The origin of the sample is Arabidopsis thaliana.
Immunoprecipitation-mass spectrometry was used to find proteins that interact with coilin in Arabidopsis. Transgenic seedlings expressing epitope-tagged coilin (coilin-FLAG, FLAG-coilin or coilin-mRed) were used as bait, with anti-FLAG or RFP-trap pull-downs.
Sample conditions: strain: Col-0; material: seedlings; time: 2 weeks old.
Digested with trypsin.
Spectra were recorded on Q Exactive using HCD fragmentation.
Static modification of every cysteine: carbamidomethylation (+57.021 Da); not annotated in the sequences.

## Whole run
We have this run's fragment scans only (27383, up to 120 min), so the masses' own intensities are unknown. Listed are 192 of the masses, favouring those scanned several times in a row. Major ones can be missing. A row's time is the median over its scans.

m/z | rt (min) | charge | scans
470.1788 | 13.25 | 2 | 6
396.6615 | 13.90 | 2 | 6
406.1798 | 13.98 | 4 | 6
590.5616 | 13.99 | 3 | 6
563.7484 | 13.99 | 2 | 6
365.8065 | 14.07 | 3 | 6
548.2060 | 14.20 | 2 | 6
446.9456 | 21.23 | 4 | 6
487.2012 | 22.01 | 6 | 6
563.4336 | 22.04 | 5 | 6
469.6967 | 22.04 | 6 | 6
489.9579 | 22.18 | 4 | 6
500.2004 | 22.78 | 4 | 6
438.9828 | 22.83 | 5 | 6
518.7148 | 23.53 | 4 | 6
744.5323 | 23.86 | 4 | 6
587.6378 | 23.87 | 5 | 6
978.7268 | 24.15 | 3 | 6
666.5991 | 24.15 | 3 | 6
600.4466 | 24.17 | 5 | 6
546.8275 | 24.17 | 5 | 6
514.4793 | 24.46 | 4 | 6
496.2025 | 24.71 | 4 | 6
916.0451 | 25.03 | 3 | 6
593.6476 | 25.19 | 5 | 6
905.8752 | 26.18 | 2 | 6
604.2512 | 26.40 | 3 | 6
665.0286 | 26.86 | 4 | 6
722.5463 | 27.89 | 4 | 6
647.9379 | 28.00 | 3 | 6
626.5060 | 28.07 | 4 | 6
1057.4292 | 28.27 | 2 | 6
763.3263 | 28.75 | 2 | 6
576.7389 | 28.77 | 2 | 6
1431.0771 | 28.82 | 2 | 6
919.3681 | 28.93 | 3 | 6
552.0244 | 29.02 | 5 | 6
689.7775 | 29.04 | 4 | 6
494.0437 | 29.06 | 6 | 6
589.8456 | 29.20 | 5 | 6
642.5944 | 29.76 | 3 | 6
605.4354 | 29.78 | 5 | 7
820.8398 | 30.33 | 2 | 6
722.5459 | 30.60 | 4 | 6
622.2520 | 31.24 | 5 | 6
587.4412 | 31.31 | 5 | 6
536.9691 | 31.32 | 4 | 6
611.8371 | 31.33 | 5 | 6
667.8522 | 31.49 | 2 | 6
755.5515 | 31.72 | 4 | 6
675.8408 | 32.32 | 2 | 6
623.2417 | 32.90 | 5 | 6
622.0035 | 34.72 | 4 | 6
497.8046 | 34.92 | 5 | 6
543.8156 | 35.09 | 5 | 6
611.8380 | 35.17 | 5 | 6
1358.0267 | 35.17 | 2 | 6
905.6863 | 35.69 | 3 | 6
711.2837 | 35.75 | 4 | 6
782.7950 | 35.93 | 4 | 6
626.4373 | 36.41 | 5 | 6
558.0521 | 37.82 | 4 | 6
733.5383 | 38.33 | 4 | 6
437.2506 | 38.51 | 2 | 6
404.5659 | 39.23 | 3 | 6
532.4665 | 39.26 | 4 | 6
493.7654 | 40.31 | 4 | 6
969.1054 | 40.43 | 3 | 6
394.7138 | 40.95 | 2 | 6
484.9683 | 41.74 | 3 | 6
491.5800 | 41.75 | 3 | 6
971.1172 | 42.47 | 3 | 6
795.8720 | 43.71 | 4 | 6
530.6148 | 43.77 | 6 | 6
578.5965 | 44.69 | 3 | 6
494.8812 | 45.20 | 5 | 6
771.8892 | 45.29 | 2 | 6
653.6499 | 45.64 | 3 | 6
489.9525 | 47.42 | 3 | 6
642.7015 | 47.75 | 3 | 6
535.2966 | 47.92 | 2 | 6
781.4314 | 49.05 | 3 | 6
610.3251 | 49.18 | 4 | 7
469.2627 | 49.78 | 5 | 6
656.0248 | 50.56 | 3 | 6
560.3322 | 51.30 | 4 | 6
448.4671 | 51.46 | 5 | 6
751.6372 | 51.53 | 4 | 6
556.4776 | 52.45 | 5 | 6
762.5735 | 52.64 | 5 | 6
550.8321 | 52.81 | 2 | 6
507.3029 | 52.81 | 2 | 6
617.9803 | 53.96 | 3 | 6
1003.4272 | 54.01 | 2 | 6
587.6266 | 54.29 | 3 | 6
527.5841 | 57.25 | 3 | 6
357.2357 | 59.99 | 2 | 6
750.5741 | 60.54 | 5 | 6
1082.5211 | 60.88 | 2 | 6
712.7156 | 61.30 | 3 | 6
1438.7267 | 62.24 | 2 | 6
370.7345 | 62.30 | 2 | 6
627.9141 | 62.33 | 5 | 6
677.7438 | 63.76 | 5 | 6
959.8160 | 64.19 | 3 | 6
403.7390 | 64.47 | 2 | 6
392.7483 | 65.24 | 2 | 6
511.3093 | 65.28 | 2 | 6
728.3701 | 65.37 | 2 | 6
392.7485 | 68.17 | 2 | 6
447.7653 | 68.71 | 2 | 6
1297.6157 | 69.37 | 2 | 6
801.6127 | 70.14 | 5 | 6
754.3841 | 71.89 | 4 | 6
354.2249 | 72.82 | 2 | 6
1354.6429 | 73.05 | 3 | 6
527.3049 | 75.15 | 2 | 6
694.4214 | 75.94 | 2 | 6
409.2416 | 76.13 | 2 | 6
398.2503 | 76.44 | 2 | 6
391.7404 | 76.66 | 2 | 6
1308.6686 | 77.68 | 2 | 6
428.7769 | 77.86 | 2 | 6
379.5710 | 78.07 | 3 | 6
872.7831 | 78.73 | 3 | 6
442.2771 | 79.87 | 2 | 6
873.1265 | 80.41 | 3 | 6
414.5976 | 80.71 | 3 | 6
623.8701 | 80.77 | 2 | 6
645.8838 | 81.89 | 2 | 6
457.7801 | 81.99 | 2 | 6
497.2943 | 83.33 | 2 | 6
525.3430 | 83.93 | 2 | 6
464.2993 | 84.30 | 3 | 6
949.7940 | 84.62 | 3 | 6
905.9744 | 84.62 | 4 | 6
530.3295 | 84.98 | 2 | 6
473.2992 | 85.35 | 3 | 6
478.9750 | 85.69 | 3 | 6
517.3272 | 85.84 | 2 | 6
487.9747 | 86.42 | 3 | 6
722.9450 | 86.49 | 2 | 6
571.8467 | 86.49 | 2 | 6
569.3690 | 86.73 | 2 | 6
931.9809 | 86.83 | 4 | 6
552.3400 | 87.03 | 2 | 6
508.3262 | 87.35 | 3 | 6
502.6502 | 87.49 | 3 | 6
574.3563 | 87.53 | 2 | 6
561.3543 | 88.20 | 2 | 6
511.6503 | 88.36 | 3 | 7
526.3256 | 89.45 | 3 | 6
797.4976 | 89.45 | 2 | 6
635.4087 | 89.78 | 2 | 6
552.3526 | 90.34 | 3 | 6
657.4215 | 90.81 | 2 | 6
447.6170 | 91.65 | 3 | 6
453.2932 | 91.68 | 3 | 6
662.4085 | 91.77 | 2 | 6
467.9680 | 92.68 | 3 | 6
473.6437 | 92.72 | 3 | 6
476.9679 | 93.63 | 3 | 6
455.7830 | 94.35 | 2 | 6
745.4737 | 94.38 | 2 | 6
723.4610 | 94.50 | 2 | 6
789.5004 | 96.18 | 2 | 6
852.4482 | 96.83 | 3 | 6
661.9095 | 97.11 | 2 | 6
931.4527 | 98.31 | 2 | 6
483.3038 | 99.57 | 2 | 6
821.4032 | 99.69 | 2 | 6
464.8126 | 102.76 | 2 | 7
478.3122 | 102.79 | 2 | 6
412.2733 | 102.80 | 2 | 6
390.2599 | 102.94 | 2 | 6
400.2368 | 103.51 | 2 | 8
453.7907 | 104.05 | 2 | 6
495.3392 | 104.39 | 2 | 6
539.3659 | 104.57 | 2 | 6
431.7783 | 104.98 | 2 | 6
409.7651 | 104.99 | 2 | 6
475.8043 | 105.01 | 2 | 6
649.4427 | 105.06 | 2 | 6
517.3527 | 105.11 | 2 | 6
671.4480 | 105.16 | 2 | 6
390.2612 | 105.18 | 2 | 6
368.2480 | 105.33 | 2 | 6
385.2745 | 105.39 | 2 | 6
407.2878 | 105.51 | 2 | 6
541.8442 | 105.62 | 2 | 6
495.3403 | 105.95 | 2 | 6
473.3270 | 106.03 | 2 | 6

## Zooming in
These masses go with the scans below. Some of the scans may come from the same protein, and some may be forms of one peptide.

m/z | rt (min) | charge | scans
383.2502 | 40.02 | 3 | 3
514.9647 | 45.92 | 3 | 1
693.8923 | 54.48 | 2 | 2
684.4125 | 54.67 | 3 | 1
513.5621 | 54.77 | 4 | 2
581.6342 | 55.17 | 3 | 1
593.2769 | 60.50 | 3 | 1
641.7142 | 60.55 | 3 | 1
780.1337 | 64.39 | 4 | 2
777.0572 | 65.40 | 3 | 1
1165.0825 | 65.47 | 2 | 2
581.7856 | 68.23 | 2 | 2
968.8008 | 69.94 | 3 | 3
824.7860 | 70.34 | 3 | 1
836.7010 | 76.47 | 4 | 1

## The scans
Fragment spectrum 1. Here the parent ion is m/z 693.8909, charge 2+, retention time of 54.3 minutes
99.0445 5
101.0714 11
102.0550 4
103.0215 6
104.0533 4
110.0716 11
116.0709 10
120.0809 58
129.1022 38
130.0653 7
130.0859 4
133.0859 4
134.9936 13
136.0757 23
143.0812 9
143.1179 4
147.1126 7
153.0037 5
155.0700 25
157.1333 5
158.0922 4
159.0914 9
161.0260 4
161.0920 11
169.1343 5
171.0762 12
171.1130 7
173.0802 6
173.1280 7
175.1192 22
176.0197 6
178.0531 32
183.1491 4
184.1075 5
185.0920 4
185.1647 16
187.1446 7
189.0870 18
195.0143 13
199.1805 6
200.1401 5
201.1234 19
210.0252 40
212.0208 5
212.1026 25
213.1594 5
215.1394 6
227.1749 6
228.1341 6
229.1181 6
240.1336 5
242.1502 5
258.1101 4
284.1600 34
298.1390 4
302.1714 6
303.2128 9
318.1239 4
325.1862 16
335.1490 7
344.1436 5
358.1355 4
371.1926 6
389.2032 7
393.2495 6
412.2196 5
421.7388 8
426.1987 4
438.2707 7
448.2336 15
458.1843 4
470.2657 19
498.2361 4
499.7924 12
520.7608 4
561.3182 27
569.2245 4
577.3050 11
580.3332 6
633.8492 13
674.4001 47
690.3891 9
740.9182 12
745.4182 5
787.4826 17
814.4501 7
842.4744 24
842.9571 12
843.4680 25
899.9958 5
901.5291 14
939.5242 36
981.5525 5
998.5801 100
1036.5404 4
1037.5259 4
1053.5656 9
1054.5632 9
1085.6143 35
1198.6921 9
Ions assigned:
y1 175.1192
y2 335.1490
y3 448.2336
y4 561.3182
y5 674.4001
y6 787.4826
y7 901.5291
y8 998.5801
y8++ 499.7924
y9 1085.6143
y10 1198.6921
b2 189.0870
b3 302.1714
b4 389.2032
y1-NH3 158.0922
y2-NH3 318.1239
y8-NH3 981.5525
b2-H2O 171.0762
b3-H2O 284.1600
b4-H2O 371.1926
a2 161.0920
int. PNI 325.1862
int. LSPN 412.2196
int. PNII 438.2707
Candidates:
1) STLSPNIIILCR [0.99]
Protein: Hydrophobic seed protein domain-containing protein (C24_LOCUS18868, A0A5S9XUT2)
Another precursor seems to contribute: VLQNDIDLLNPPAELEKR, 3+, precursor 693.05. Ions: b2 213.1594, y2 303.2128, y6 745.4182, y7 842.4744, y8 939.5242, y9 1053.5656

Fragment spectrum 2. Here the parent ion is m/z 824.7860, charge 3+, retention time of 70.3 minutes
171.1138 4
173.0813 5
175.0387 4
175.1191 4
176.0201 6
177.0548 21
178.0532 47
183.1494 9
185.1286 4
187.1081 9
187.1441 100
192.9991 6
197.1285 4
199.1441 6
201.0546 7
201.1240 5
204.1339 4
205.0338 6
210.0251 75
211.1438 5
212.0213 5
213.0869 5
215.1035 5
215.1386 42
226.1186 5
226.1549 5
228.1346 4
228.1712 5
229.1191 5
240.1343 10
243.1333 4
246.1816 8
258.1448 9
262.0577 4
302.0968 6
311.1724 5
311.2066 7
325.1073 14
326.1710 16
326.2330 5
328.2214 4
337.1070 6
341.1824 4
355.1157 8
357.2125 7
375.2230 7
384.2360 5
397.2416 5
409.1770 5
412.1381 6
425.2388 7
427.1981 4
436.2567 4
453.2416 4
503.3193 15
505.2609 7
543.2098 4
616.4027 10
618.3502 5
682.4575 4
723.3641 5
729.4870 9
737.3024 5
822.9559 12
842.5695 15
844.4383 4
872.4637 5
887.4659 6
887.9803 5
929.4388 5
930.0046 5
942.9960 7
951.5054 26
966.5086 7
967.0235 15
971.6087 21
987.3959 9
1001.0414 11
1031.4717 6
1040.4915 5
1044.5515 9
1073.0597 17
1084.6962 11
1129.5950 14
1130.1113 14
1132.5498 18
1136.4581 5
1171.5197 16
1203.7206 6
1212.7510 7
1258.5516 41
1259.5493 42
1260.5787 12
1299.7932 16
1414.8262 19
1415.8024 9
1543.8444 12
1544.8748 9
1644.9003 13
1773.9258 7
Ions assigned:
y2 246.1816
y3 375.2230
y4 503.3193
y5 616.4027
y6 729.4870
y7 842.5695
y8 971.6087
y9 1084.6962
y10 1212.7510
y11 1299.7932
y12 1414.8262
y13 1543.8444
y14 1644.9003
y14++ 822.9559
y15 1773.9258
y15++ 887.4659
y17++ 951.5054
y18++ 1001.0414
y19++ 1044.5515
y20++ 1073.0597
y21++ 1129.5950
b2 215.1386
b3 328.2214
b13 1260.5787
y2-H2O 228.1712
y3-H2O 357.2125
y17-NH3++ 942.9960
b2-H2O 197.1285
a2 187.1441
int. LG 171.1138
int. SV 187.1081
int. EV-CO 201.1240
int. VGA 228.1346
int. EV 229.1191
int. KE-H2O 240.1343
int. IE 243.1333
int. KE 258.1448
Candidates:
1) TILGSVGAETEDSQIELLLKEVK [0.99]
Protein: hypothetical protein (AT9943_LOCUS7855, A0A5S9X1S0)

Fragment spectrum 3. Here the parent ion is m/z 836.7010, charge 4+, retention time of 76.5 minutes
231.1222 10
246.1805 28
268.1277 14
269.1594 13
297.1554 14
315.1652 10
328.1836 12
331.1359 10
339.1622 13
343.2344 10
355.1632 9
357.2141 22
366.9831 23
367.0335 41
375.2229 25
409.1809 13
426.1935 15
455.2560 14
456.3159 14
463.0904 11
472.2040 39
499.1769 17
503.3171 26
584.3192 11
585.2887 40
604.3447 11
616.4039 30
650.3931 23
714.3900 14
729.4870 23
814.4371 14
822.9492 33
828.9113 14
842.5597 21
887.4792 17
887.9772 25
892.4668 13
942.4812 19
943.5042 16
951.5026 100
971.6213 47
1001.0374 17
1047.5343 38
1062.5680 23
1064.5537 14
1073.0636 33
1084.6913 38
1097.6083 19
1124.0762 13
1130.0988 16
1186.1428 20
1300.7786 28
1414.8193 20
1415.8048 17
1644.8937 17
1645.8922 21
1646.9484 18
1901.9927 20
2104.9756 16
Ions assigned:
y2 246.1805
y3 375.2229
y4 503.3171
y5 616.4039
y6 729.4870
y7 842.5597
y8 971.6213
y9 1084.6913
y11++ 650.3931
y12 1414.8193
y14 1644.8937
y14++ 822.9492
y15++ 887.4792
y17 1901.9927
y17++ 951.5026
y18++ 1001.0374
y20++ 1073.0636
y22++ 1186.1428
y26+++ 943.5042
y3-H2O 357.2141
y14-NH3++ 814.4371
y20-NH3++ 1064.5537
b4-H2O 339.1622
b5-H2O 426.1935
int. SVGA 315.1652
int. IKT 343.2344
int. IKTI 456.3159
int. PTSAD 472.2040
int. PTSADI 585.2887
y15++ iso1 887.9772
y14 iso1 1645.8922
Candidates:
1) ASPTSADIKTILGSVGAETEDSQIELLLKEVK via the M+1 peak [0.99]
Protein: hypothetical protein (AT9943_LOCUS7855, A0A5S9X1S0)

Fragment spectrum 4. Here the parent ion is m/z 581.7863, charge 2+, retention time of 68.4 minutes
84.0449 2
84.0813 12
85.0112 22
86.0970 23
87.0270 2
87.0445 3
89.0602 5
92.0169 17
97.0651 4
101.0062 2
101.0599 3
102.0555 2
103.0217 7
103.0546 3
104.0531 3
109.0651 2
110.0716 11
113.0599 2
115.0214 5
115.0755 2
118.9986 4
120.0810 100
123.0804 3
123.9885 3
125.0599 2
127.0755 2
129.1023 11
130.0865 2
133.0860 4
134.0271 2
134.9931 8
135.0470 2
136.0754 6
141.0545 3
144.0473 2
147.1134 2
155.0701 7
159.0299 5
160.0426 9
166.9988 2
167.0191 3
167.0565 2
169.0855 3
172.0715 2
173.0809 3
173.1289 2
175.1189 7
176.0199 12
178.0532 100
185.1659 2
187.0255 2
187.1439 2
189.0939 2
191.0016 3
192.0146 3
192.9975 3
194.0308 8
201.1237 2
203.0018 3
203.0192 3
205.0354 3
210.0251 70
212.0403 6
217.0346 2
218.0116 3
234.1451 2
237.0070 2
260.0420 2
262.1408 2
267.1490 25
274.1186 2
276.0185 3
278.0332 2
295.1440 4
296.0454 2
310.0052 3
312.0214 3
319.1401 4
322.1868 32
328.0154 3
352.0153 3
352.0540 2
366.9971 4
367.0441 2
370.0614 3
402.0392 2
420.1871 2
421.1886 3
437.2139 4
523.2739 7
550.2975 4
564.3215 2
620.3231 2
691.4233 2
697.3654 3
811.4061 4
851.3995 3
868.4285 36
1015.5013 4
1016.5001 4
Ions assigned:
y1 175.1189
y2 322.1868
y3 437.2139
y4 550.2975
y5 697.3654
y6 811.4061
y7 868.4285
y8 1015.5013
b2 295.1440
y3-NH3 420.1871
y7-NH3 851.3995
a2 267.1490
int. FGN 319.1401
imm. L/I 86.0970
imm. F 120.0810
y8 iso1 1016.5001
Candidates:
1) FFGNFLDFR [0.99]
Protein: Hydrophobic seed protein domain-containing protein (C24_LOCUS18868, A0A5S9XUT2)

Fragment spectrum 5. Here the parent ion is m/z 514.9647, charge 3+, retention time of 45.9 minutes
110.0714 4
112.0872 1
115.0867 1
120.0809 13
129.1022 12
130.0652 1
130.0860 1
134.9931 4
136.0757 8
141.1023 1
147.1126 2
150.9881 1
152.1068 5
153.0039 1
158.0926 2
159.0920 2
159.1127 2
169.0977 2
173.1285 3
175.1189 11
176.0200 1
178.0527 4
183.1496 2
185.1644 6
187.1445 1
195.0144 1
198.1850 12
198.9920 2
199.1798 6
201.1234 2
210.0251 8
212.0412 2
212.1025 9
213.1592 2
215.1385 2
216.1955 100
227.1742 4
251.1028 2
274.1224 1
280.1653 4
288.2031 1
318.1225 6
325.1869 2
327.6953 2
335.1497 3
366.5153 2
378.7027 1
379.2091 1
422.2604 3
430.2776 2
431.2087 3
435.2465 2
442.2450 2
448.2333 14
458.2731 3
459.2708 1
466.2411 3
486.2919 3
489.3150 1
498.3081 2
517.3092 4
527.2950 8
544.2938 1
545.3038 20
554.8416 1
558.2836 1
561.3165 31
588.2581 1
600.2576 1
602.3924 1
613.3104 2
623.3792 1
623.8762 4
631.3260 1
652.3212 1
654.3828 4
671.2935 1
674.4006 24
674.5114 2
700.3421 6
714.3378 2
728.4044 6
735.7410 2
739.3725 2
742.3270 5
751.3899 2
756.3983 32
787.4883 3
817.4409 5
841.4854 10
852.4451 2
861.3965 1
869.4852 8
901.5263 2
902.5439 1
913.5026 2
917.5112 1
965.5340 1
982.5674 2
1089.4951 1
Compared with scan 1, the neutral mass is about 156.11 Da heavier. The peaks in common include scan 1's y1, y2, y3, y4, y5, y6 and y7. Shifted by that mass: that scan's b3 to 458.2731 (b4 here), b4 to 545.3038 (b5 here).
Ions assigned:
y1 175.1189
y2 335.1497
y3 448.2333
y4 561.3165
y5 674.4006
y6 787.4883
y7 901.5263
b4 458.2731
b5 545.3038
b7 756.3983
b7++ 378.7027
b8 869.4852
b8++ 435.2465
b9 982.5674
y1-NH3 158.0926
y2-NH3 318.1225
y3-NH3 431.2087
y4-NH3 544.2938
b5-H2O 527.2950
b7-NH3 739.3725
b9-NH3 965.5340
a4 430.2776
a5 517.3092
a8 841.4854
int. PNI 325.1869
imm. R-NH3 112.0872
Candidates:
1) RSTLSPNIIILCR [0.99]
Protein: Hydrophobic seed protein domain-containing protein (C24_LOCUS18868, A0A5S9XUT2)
Another precursor seems to contribute: TKKPWSLSFSFGR, 3+, precursor 514.28. Ions: y3 379.2091, y4 466.2411, y5 613.3104, y6 700.3421, b6 728.4044

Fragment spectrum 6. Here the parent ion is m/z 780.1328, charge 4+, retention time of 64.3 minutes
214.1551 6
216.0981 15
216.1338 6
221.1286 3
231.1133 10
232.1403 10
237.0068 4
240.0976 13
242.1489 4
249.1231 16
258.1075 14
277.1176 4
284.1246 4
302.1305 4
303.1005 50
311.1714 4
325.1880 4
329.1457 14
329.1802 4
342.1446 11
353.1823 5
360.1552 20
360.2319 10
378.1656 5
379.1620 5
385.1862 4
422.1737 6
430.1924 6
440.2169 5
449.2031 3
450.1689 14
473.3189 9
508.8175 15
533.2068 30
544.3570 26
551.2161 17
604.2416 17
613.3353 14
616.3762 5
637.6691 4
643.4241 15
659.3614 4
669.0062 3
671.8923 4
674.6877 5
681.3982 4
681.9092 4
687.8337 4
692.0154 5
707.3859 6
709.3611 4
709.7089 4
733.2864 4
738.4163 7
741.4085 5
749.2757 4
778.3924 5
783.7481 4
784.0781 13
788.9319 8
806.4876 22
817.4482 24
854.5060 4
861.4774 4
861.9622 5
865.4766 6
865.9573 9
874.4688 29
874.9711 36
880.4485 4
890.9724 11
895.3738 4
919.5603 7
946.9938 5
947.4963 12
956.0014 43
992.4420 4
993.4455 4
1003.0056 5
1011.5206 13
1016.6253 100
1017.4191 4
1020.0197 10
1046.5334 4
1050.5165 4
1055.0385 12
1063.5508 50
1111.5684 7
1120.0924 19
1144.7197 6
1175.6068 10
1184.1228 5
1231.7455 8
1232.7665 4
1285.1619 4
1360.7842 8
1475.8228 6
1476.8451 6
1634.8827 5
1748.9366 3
Ions assigned:
y2 232.1403
y3 360.2319
y4 473.3189
y5 544.3570
y6 643.4241
y7 806.4876
y8 919.5603
y9 1016.6253
y9++ 508.8175
y10 1144.7197
y11 1231.7455
y11++ 616.3762
y12 1360.7842
y13 1475.8228
y13++ 738.4163
y14++ 788.9319
y15++ 817.4482
y16++ 874.4688
y17++ 956.0014
y17+++ 637.6691
y18++ 1020.0197
y19++ 1063.5508
y19+++ 709.3611
y20++ 1120.0924
y21++ 1184.1228
b2 303.1005
b3 450.1689
b4 551.2161
b8 992.4420
y12-H2O++ 671.8923
y16-NH3++ 865.9573
y17-H2O++ 946.9938
y17-NH3++ 947.4963
y18-NH3++ 1011.5206
y19-NH3++ 1055.0385
y20-NH3++ 1111.5684
y21-NH3++ 1175.6068
b4-H2O 533.2068
b5-H2O 604.2416
b6-H2O 733.2864
a3 422.1737
int. QL-CO 214.1551
int. SQ 216.0981
int. SK 216.1338
int. FT-CO 221.1286
int. FT-H2O 231.1133
int. EQ-H2O 240.0976
int. QL 242.1489
int. FT 249.1231
int. EQ 258.1075
int. EF 277.1176
int. QLS-H2O 311.1714
int. AEQ 329.1457
int. QLS 329.1802
int. EFT-H2O 360.1552
int. EFT 378.1656
int. SQY 379.1620
int. TAEQ 430.1924
int. EFTA 449.2031
y16++ iso1 874.9711
b8 iso1 993.4455
Candidates:
1) (+42.01)-MEFTAEQLSQYNGTDESKPIYVAIKGR [0.99]
Protein: Probable steroid-binding protein 3 (MP3, Q9SK39)

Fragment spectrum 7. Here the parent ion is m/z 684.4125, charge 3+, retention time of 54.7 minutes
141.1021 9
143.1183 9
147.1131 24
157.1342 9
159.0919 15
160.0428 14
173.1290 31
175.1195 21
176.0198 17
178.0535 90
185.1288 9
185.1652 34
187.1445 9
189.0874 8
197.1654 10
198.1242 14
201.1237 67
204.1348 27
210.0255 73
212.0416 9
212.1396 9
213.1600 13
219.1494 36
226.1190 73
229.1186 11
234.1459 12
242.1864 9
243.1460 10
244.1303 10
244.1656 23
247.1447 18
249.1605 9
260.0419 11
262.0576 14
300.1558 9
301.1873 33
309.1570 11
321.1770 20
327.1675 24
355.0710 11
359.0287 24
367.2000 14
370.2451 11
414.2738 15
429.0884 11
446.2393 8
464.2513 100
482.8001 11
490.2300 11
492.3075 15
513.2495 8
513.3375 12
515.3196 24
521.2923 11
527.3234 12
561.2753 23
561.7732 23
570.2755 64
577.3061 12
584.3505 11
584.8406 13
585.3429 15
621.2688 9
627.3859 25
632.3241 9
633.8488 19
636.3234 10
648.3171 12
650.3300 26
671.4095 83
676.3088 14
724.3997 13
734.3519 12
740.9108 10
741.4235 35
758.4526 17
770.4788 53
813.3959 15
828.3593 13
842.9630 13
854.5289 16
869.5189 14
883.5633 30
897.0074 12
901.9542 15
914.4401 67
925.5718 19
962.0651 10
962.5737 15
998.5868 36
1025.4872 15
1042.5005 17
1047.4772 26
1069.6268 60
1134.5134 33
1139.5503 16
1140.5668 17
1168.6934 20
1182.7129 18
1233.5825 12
Ions assigned:
y1 147.1131
y2 244.1656
y3 301.1873
y4 414.2738
y5 515.3196
y7 671.4095
y8 770.4788
y9 883.5633
y10 998.5868
y11 1069.6268
y12 1182.7129
y19++ 962.0651
b2 242.1864
b3 370.2451
b6 627.3859
b7 741.4235
b8 869.5189
b10++ 527.3234
b11++ 584.8406
y5-H2O++ 249.1605
y18-NH3++ 897.0074
b7-NH3 724.3997
b9-H2O++ 482.8001
int. LAD 300.1558
b11++ iso1 585.3429
y19++ iso1 962.5737
Candidates:
1) KLQTGVNKLADLVGVTLGPK [0.99]
Protein: Chaperonin 60 subunit beta 2, chloroplastic (CPN60B2, Q9LJE4)
Another precursor seems to contribute: FVVGLGDKVSPTDIEEGMR, 3+, precursor 683.68. Ions: y1 175.1195, b2 247.1447, y5 621.2688, y6 734.3519, y9 1047.4772, y10 1134.5134, y11 1233.5825

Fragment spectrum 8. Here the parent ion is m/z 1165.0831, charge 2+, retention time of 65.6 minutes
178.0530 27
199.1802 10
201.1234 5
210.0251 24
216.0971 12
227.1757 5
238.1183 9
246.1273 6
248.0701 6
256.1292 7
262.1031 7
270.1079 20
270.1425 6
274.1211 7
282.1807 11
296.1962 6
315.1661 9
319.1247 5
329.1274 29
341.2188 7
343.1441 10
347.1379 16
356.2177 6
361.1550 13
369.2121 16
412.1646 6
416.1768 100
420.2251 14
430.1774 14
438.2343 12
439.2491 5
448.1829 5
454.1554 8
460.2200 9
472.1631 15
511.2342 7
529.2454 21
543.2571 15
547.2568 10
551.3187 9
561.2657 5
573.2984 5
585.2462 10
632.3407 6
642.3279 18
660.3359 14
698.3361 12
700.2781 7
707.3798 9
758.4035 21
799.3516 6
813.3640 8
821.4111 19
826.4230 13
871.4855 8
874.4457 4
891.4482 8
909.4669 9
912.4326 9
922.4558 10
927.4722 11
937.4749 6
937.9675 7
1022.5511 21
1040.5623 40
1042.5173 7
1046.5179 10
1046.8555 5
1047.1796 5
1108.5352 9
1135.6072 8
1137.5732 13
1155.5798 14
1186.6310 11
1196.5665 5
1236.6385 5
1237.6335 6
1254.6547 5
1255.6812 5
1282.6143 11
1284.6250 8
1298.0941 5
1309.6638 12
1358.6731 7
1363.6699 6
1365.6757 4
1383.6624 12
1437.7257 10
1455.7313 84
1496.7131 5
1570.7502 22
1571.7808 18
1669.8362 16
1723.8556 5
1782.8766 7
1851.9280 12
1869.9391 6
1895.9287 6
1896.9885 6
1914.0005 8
Ions assigned:
y2 262.1031
y3 319.1247
y4 416.1768
y7 758.4035
y8 871.4855
y11 1186.6310
y13 1358.6731
y14 1455.7313
y15 1570.7502
y16 1669.8362
y18 1869.9391
b3 347.1379
b4 460.2200
b5 547.2568
b6 660.3359
b8 874.4457
b15 1571.7808
b18 1914.0005
y12-NH3 1284.6250
y14-H2O 1437.7257
y16-H2O++ 826.4230
y18-H2O 1851.9280
b3-H2O 329.1274
b5-H2O 529.2454
b6-H2O 642.3279
b18-NH3 1896.9885
a6 632.3407
int. II-CO 199.1802
int. LS 201.1234
int. II 227.1757
int. CL-CO 246.1273
int. SC 248.0701
int. DPG 270.1079
int. CL 274.1211
int. SCL-H2O 343.1441
int. SCL 361.1550
int. TLPG 369.2121
int. SCLS 448.1829
int. PGDSD 472.1631
Candidates:
1) VSCLSIVDPGDSDIIKTLPGDQ [0.99]
Protein: Large ribosomal subunit protein eL30x (RPL30C, Q9LSA3)

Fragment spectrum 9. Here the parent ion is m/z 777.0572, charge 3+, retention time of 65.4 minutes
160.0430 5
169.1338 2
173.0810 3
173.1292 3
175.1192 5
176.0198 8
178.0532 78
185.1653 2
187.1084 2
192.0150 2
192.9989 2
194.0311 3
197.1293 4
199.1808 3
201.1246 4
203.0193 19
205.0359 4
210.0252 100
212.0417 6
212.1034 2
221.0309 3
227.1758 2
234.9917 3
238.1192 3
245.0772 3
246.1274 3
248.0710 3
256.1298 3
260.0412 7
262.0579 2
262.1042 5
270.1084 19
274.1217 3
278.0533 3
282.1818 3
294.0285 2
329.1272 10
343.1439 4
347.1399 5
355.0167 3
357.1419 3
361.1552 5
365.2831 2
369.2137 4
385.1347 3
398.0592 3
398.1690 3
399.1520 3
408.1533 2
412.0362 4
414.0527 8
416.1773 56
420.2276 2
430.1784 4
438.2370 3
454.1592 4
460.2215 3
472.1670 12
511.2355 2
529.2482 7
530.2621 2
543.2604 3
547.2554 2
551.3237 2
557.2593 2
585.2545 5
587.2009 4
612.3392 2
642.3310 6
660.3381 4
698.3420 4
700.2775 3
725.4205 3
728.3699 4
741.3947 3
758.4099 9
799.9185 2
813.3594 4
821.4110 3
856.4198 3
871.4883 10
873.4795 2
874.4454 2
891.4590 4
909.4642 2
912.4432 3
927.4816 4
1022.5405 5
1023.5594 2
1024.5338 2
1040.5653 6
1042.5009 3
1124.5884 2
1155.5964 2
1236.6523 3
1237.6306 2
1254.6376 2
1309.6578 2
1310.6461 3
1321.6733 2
Same neutral mass as scan 8, at another charge and at about the same time. Shared peaks include scan 8's b4, b5, b6, b8, y2, y4, y7 and y8.
Ions assigned:
y2 262.1042
y4 416.1773
y7 758.4099
y8 871.4883
y14++ 728.3699
b2 187.1084
b3 347.1399
b4 460.2215
b5 547.2554
b6 660.3381
b8 874.4454
y2-NH3 245.0772
y4-H2O 398.1690
y4-NH3 399.1520
b3-H2O 329.1272
b5-H2O 529.2482
b6-H2O 642.3310
b7-H2O 741.3947
b8-H2O 856.4198
int. DPG 270.1084
int. SCL-H2O 343.1439
int. PGDS 357.1419
int. SCL 361.1552
int. TLPG 369.2137
int. DPGD 385.1347
int. PGDSD 472.1670
int. PGDSDI 585.2545
Candidates:
1) VSCLSIVDPGDSDIIKTLPGDQ [0.90]
Protein: Large ribosomal subunit protein eL30x (RPL30C, Q9LSA3)

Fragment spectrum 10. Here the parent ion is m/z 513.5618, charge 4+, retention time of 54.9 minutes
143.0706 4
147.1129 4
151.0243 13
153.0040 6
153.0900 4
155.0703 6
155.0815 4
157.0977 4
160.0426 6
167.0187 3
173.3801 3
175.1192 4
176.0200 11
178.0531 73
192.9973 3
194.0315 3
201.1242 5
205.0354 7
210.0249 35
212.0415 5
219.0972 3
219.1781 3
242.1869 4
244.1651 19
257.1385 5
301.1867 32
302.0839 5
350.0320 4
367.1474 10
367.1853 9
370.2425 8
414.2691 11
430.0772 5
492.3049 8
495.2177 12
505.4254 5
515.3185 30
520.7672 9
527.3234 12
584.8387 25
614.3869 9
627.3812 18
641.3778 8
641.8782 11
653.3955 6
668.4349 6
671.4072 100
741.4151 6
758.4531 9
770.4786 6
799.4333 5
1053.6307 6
The same neutral mass as scan 7, in a different charge state and at about the same time. The peaks in common include that scan's b11++, y1, y2, y3, y4, y5, y7 and y8.
Ions assigned:
y1 147.1129
y2 244.1651
y3 301.1867
y4 414.2691
y5 515.3185
y6 614.3869
y7 671.4072
y8 770.4786
b2 242.1869
b3 370.2425
b6 627.3812
b7 741.4151
b10 1053.6307
b10++ 527.3234
b11++ 584.8387
b12++ 641.3778
y7-H2O 653.3955
int. GP 155.0815
int. GV 157.0977
int. VT 201.1242
b12++ iso1 641.8782
Candidates:
1) KLQTGVNKLADLVGVTLGPK [0.99]
Protein: Chaperonin 60 subunit beta 2, chloroplastic (CPN60B2, Q9LJE4)

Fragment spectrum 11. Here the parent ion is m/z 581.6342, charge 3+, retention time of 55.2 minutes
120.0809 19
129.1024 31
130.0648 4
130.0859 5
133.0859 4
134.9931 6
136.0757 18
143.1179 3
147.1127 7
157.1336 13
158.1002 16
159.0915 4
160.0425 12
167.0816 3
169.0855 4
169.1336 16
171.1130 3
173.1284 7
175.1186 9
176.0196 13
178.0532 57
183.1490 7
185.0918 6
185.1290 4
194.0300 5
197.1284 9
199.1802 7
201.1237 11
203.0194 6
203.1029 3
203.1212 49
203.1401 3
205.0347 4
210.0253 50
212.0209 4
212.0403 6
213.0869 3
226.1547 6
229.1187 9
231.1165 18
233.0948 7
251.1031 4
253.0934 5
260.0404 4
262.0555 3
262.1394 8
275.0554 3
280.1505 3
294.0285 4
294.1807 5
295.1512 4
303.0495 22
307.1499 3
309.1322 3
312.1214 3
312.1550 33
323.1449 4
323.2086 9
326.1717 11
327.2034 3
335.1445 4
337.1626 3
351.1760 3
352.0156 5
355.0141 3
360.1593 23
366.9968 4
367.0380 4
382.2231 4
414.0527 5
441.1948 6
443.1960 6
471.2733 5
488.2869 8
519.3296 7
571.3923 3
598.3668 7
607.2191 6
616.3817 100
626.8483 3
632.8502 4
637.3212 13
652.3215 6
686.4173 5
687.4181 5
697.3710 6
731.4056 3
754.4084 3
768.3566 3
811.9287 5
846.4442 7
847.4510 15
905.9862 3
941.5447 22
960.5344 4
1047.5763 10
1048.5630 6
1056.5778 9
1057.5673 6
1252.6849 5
Ions assigned:
y1 147.1127
y2 294.1807
y4 519.3296
y5 616.3817
y6 731.4056
y8 941.5447
y8++ 471.2733
y9 1056.5778
y11 1252.6849
y11++ 626.8483
b2 231.1165
b3 360.1593
y1-H2O 129.1024
y1-NH3 130.0859
a2 203.1212
int. PVD 312.1550
int. PPK 323.2086
int. DPL 326.1717
int. DPLD 441.1948
int. MPVD 443.1960
int. PVDPLD 637.3212
imm. F 120.0809
Candidates:
1) MVEMPVDPLDPPKFK [0.99]
Protein: SNW/SKI-interacting protein (SKIP, O80653)

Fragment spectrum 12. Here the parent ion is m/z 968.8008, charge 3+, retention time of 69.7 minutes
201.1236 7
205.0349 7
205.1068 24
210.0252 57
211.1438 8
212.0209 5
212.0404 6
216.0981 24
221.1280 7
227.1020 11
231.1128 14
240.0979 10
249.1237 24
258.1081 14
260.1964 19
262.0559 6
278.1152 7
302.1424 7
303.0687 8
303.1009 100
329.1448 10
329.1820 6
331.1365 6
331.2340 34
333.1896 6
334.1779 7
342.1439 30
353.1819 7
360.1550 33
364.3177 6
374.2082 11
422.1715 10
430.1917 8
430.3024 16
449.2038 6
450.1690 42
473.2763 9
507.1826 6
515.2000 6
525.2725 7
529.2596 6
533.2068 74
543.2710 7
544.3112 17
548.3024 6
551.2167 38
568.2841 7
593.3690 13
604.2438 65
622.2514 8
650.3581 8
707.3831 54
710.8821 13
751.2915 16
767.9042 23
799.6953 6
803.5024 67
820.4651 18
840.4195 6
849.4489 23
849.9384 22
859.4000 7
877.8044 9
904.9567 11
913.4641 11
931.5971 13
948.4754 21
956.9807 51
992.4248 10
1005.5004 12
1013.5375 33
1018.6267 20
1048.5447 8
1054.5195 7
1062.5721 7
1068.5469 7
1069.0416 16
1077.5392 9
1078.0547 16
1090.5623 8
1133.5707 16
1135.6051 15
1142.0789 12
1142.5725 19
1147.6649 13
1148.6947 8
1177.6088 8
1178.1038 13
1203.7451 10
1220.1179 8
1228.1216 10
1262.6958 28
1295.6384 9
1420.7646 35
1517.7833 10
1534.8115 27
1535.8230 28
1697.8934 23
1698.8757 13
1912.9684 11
Against scan 6, the neutral mass is about 213.12 Da lighter. Shared peaks include that scan's b2, b3, b4 and b8. Moved by the same mass: scan 6's y4 to 260.1964 (y2 here), y5 to 331.2340 (y3 here), y6 to 430.3024 (y4 here), y7 to 593.3690 (y5 here), y9 to 803.5024 (y7 here).
Ions assigned:
y2 260.1964
y3 331.2340
y4 430.3024
y5 593.3690
y7 803.5024
y8 931.5971
y9 1018.6267
y10 1147.6649
y11 1262.6958
y13 1420.7646
y13++ 710.8821
y14 1534.8115
y14++ 767.9042
y15 1697.8934
y15++ 849.4489
y16++ 913.4641
y17 1912.9684
y17++ 956.9807
y18++ 1013.5375
y20++ 1142.0789
y21++ 1177.6088
y22++ 1228.1216
b2 303.1009
b3 450.1690
b4 551.2167
b5 622.2514
b6 751.2915
b8 992.4248
y14-NH3 1517.7833
y16-NH3++ 904.9567
y17-NH3++ 948.4754
y19-H2O++ 1068.5469
y19-NH3++ 1069.0416
y20-NH3++ 1133.5707
b4-H2O 533.2068
b5-H2O 604.2438
a3 422.1715
int. LS 201.1236
int. PI 211.1438
int. SQ 216.0981
int. FT-CO 221.1280
int. FT-H2O 231.1128
int. EQ-H2O 240.0979
int. FT 249.1237
int. EQ 258.1081
int. YN 278.1152
int. AEQ 329.1448
int. QLS 329.1820
int. YVA 334.1779
int. PIY 374.2082
int. TAEQ 430.1917
int. EFTA 449.2038
int. PIYV 473.2763
int. PIYVA 544.3112
y20++ iso1 1142.5725
y21++ iso1 1178.1038
y14 iso1 1535.8230
Candidates:
1) (+42.01)-MEFTAEQLSQYNGTDESKPIYVAIK [0.99]
Protein: Probable steroid-binding protein 3 (MP3, Q9SK39)

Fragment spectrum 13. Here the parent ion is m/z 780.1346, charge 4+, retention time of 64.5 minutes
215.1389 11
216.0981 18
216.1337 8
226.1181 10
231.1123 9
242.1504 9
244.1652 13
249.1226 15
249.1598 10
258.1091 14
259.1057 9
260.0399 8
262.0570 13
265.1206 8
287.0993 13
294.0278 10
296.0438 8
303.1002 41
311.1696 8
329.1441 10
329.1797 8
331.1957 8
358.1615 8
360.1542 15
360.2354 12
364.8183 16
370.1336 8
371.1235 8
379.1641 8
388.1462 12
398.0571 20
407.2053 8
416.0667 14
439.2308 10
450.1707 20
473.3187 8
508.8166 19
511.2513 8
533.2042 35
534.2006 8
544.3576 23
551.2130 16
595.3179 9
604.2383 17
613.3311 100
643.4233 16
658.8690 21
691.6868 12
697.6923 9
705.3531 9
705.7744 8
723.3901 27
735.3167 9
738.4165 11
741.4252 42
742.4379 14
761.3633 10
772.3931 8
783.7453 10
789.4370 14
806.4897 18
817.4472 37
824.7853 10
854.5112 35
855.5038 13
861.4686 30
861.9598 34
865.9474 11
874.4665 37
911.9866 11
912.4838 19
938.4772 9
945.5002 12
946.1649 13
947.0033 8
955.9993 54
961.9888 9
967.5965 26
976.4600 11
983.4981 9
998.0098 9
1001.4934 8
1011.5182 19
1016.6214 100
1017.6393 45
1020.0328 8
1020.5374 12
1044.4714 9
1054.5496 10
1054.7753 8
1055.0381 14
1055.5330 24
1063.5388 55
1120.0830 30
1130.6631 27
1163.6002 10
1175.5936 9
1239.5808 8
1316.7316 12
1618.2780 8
The same precursor as scan 6 and at about the same time. Recurring here: scan 6's y9++, y13++, y15++, y16++, y17++, y18++, y19++ and y20++.
Ions assigned:
y3 360.2354
y4 473.3187
y5 544.3576
y6 643.4233
y7 806.4897
y9 1016.6214
y9++ 508.8166
y13++ 738.4165
y15++ 817.4472
y16++ 874.4665
y17++ 955.9993
y18++ 1020.0328
y19++ 1063.5388
y20++ 1120.0830
b2 303.1002
b3 450.1707
b4 551.2130
y16-NH3++ 865.9474
y17-H2O++ 947.0033
y18-NH3++ 1011.5182
y19-H2O++ 1054.5496
y19-NH3++ 1055.0381
y21-NH3++ 1175.5936
b4-H2O 533.2042
b5-H2O 604.2383
int. QLS-H2O 311.1696
int. AEQ 329.1441
int. QLS 329.1797
int. NGTD 388.1462
y18++ iso1 1020.5374
y19-NH3++ iso1 1055.5330
Candidates:
1) (+42.01)-MEFTAEQLSQYNGTDESKPIYVAIKGR [0.99]
Protein: Probable steroid-binding protein 3 (MP3, Q9SK39)

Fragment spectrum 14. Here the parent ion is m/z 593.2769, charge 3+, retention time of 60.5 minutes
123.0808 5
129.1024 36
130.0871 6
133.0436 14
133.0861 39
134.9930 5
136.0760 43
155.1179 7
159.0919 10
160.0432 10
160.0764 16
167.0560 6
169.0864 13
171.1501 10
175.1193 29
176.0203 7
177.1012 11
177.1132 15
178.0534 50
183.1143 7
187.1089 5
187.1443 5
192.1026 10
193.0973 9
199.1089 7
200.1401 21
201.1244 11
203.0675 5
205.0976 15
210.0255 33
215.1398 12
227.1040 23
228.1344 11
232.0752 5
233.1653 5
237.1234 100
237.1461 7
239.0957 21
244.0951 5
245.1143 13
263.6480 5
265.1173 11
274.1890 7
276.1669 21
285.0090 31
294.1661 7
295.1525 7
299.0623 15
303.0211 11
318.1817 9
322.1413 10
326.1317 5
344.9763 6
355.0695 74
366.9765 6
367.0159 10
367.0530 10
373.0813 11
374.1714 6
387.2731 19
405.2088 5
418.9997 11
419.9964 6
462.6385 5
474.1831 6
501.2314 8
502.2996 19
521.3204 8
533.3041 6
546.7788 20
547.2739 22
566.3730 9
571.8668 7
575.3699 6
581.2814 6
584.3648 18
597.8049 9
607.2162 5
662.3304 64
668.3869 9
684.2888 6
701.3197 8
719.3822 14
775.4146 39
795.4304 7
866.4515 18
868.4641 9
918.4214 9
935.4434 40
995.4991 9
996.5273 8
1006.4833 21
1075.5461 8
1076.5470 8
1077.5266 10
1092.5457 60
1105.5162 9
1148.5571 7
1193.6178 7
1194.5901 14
Ions assigned:
y1 175.1193
y2 274.1890
y3 387.2731
y4 502.2996
y5 662.3304
y6 775.4146
y7 935.4434
y8 1006.4833
y9 1077.5266
y10 1148.5571
b2 228.1344
b5 501.2314
y7-NH3 918.4214
b7-NH3 684.2888
a2 200.1401
imm. C(cam) 133.0436
Candidates:
1) NLSDAEAAACLCDLVR [0.99]
Protein: Hydrophobic seed protein domain-containing protein (C24_LOCUS18868, A0A5S9XUT2)

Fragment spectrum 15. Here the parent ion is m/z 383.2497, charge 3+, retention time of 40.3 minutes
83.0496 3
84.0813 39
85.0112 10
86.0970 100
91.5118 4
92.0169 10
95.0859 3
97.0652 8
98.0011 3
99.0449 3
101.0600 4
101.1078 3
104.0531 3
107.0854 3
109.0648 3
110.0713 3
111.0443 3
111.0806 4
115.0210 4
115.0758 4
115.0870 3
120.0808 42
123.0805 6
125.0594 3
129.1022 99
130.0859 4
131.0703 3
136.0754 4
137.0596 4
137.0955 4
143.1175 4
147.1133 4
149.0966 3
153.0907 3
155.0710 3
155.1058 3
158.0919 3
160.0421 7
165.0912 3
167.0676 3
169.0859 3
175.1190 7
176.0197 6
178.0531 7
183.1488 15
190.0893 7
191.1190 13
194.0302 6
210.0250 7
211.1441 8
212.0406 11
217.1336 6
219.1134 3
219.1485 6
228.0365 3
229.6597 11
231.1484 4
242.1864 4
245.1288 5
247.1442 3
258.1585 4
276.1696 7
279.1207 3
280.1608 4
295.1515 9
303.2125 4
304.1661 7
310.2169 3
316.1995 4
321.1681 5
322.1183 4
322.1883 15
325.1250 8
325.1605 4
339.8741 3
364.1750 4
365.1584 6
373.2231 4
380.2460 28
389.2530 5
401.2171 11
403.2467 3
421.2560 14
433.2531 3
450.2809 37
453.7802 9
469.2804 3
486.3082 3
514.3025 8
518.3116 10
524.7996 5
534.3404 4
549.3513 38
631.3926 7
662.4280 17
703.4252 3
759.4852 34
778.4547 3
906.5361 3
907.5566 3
Ions assigned:
y1 147.1133
y2 303.2125
y3 450.2809
y4 549.3513
y5 662.4280
y6 759.4852
y6++ 380.2460
y7++ 453.7802
b2 242.1864
b3 389.2530
b4 486.3082
y1-H2O 129.1022
y1-NH3 130.0859
y3-NH3 433.2531
y3-NH3++ 217.1336
b4-NH3 469.2804
int. KFP 373.2231
int. VFR 403.2467
imm. K-NH3 84.0813
imm. L/I 86.0970
imm. K 101.1078
imm. F 120.0808
Candidates:
1) IKFPLVFRK [0.99]
Protein: Large ribosomal subunit protein eL20y (RPL18AB, P51418) (or a close relative)

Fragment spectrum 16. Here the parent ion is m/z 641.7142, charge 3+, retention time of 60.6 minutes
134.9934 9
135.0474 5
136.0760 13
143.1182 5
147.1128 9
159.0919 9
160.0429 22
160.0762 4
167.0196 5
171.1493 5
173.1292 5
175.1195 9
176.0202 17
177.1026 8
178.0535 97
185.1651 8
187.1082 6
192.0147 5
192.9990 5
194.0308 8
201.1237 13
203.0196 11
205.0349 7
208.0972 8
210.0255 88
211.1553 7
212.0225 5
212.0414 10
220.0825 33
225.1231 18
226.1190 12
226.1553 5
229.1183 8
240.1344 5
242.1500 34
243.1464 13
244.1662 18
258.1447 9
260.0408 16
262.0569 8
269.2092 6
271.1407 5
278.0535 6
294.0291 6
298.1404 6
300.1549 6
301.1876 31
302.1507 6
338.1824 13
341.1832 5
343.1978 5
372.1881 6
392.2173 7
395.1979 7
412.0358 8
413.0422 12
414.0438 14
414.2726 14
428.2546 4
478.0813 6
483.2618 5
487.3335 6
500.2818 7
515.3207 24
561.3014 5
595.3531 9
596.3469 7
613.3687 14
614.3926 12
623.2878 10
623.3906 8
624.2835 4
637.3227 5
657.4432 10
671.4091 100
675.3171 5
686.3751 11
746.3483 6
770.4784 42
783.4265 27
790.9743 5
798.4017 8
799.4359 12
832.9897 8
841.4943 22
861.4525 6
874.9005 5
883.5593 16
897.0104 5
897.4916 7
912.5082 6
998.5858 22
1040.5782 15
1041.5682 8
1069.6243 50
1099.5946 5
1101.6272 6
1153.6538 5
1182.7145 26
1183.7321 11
Against scan 7, this peptide measures about 128.09 Da lighter. Recurring here: scan 7's y4, y5, y7, y8, y9, y10, y11 and y12. Shifted by that mass: that scan's b3 to 242.1500 (b2 here).
Ions assigned:
y1 147.1128
y2 244.1662
y3 301.1876
y4 414.2726
y5 515.3207
y6 614.3926
y7 671.4091
y8 770.4784
y9 883.5593
y10 998.5858
y11 1069.6243
y12 1182.7145
y16++ 790.9743
y17++ 841.4943
b2 242.1500
b3 343.1978
b10 1040.5782
b11 1153.6538
y2-H2O 226.1553
y17-NH3++ 832.9897
y18-NH3++ 897.0104
b2-NH3 225.1231
int. TGV-H2O 240.1344
int. TGV 258.1447
int. GVN 271.1407
int. LAD 300.1549
int. TGVN 372.1881
Candidates:
1) LQTGVNKLADLVGVTLGPK [0.99]
Protein: Chaperonin 60 subunit beta 2, chloroplastic (CPN60B2, Q9LJE4)

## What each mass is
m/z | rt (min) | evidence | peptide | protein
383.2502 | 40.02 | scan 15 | IKFPLVFRK | RPL18AB (or a close relative)
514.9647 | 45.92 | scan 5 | RSTLSPNIIILCR | Hydrophobic seed protein domain-containing protein (A0A5S9XUT2)
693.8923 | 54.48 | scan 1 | STLSPNIIILCR | Hydrophobic seed protein domain-containing protein (A0A5S9XUT2)
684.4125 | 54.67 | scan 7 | KLQTGVNKLADLVGVTLGPK | CPN60B2
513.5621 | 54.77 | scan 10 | KLQTGVNKLADLVGVTLGPK | CPN60B2
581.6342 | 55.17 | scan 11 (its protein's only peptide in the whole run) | MVEMPVDPLDPPKFK | SKIP (rests on one peptide)
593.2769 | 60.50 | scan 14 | NLSDAEAAACLCDLVR | Hydrophobic seed protein domain-containing protein (A0A5S9XUT2)
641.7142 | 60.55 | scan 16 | LQTGVNKLADLVGVTLGPK | CPN60B2
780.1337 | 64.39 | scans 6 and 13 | (+42.01)-MEFTAEQLSQYNGTDESKPIYVAIKGR | MP3
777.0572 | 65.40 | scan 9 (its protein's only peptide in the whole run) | VSCLSIVDPGDSDIIKTLPGDQ | RPL30C (rests on one peptide)
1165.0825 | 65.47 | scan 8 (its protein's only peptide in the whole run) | VSCLSIVDPGDSDIIKTLPGDQ | RPL30C (rests on one peptide)
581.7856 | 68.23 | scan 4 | FFGNFLDFR | Hydrophobic seed protein domain-containing protein (A0A5S9XUT2)
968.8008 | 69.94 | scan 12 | (+42.01)-MEFTAEQLSQYNGTDESKPIYVAIK | MP3
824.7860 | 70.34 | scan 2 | TILGSVGAETEDSQIELLLKEVK | hypothetical protein (A0A5S9X1S0)
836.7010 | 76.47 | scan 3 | ASPTSADIKTILGSVGAETEDSQIELLLKEVK via the M+1 peak | hypothetical protein (A0A5S9X1S0)

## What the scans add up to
- Scans 1, 4, 5 and 14: 4 peptides of Hydrophobic seed protein domain-containing protein (C24_LOCUS18868, A0A5S9XUT2). These scans cover residues 601-609, 620-635 and 638-650 of its 663 residues.
- Scans 2 and 3: 2 peptides of hypothetical protein (AT9943_LOCUS7855, A0A5S9X1S0). These scans cover residues 16-47 of its 286 residues.
- Scans 6, 12 and 13: 2 peptides of Probable steroid-binding protein 3 (MP3, Q9SK39). These scans cover residues 1-27 of its 100 residues.
- Scans 7, 10 and 16: 2 peptides of Chaperonin 60 subunit beta 2, chloroplastic (CPN60B2, Q9LJE4). These scans cover residues 66-85 of its 596 residues.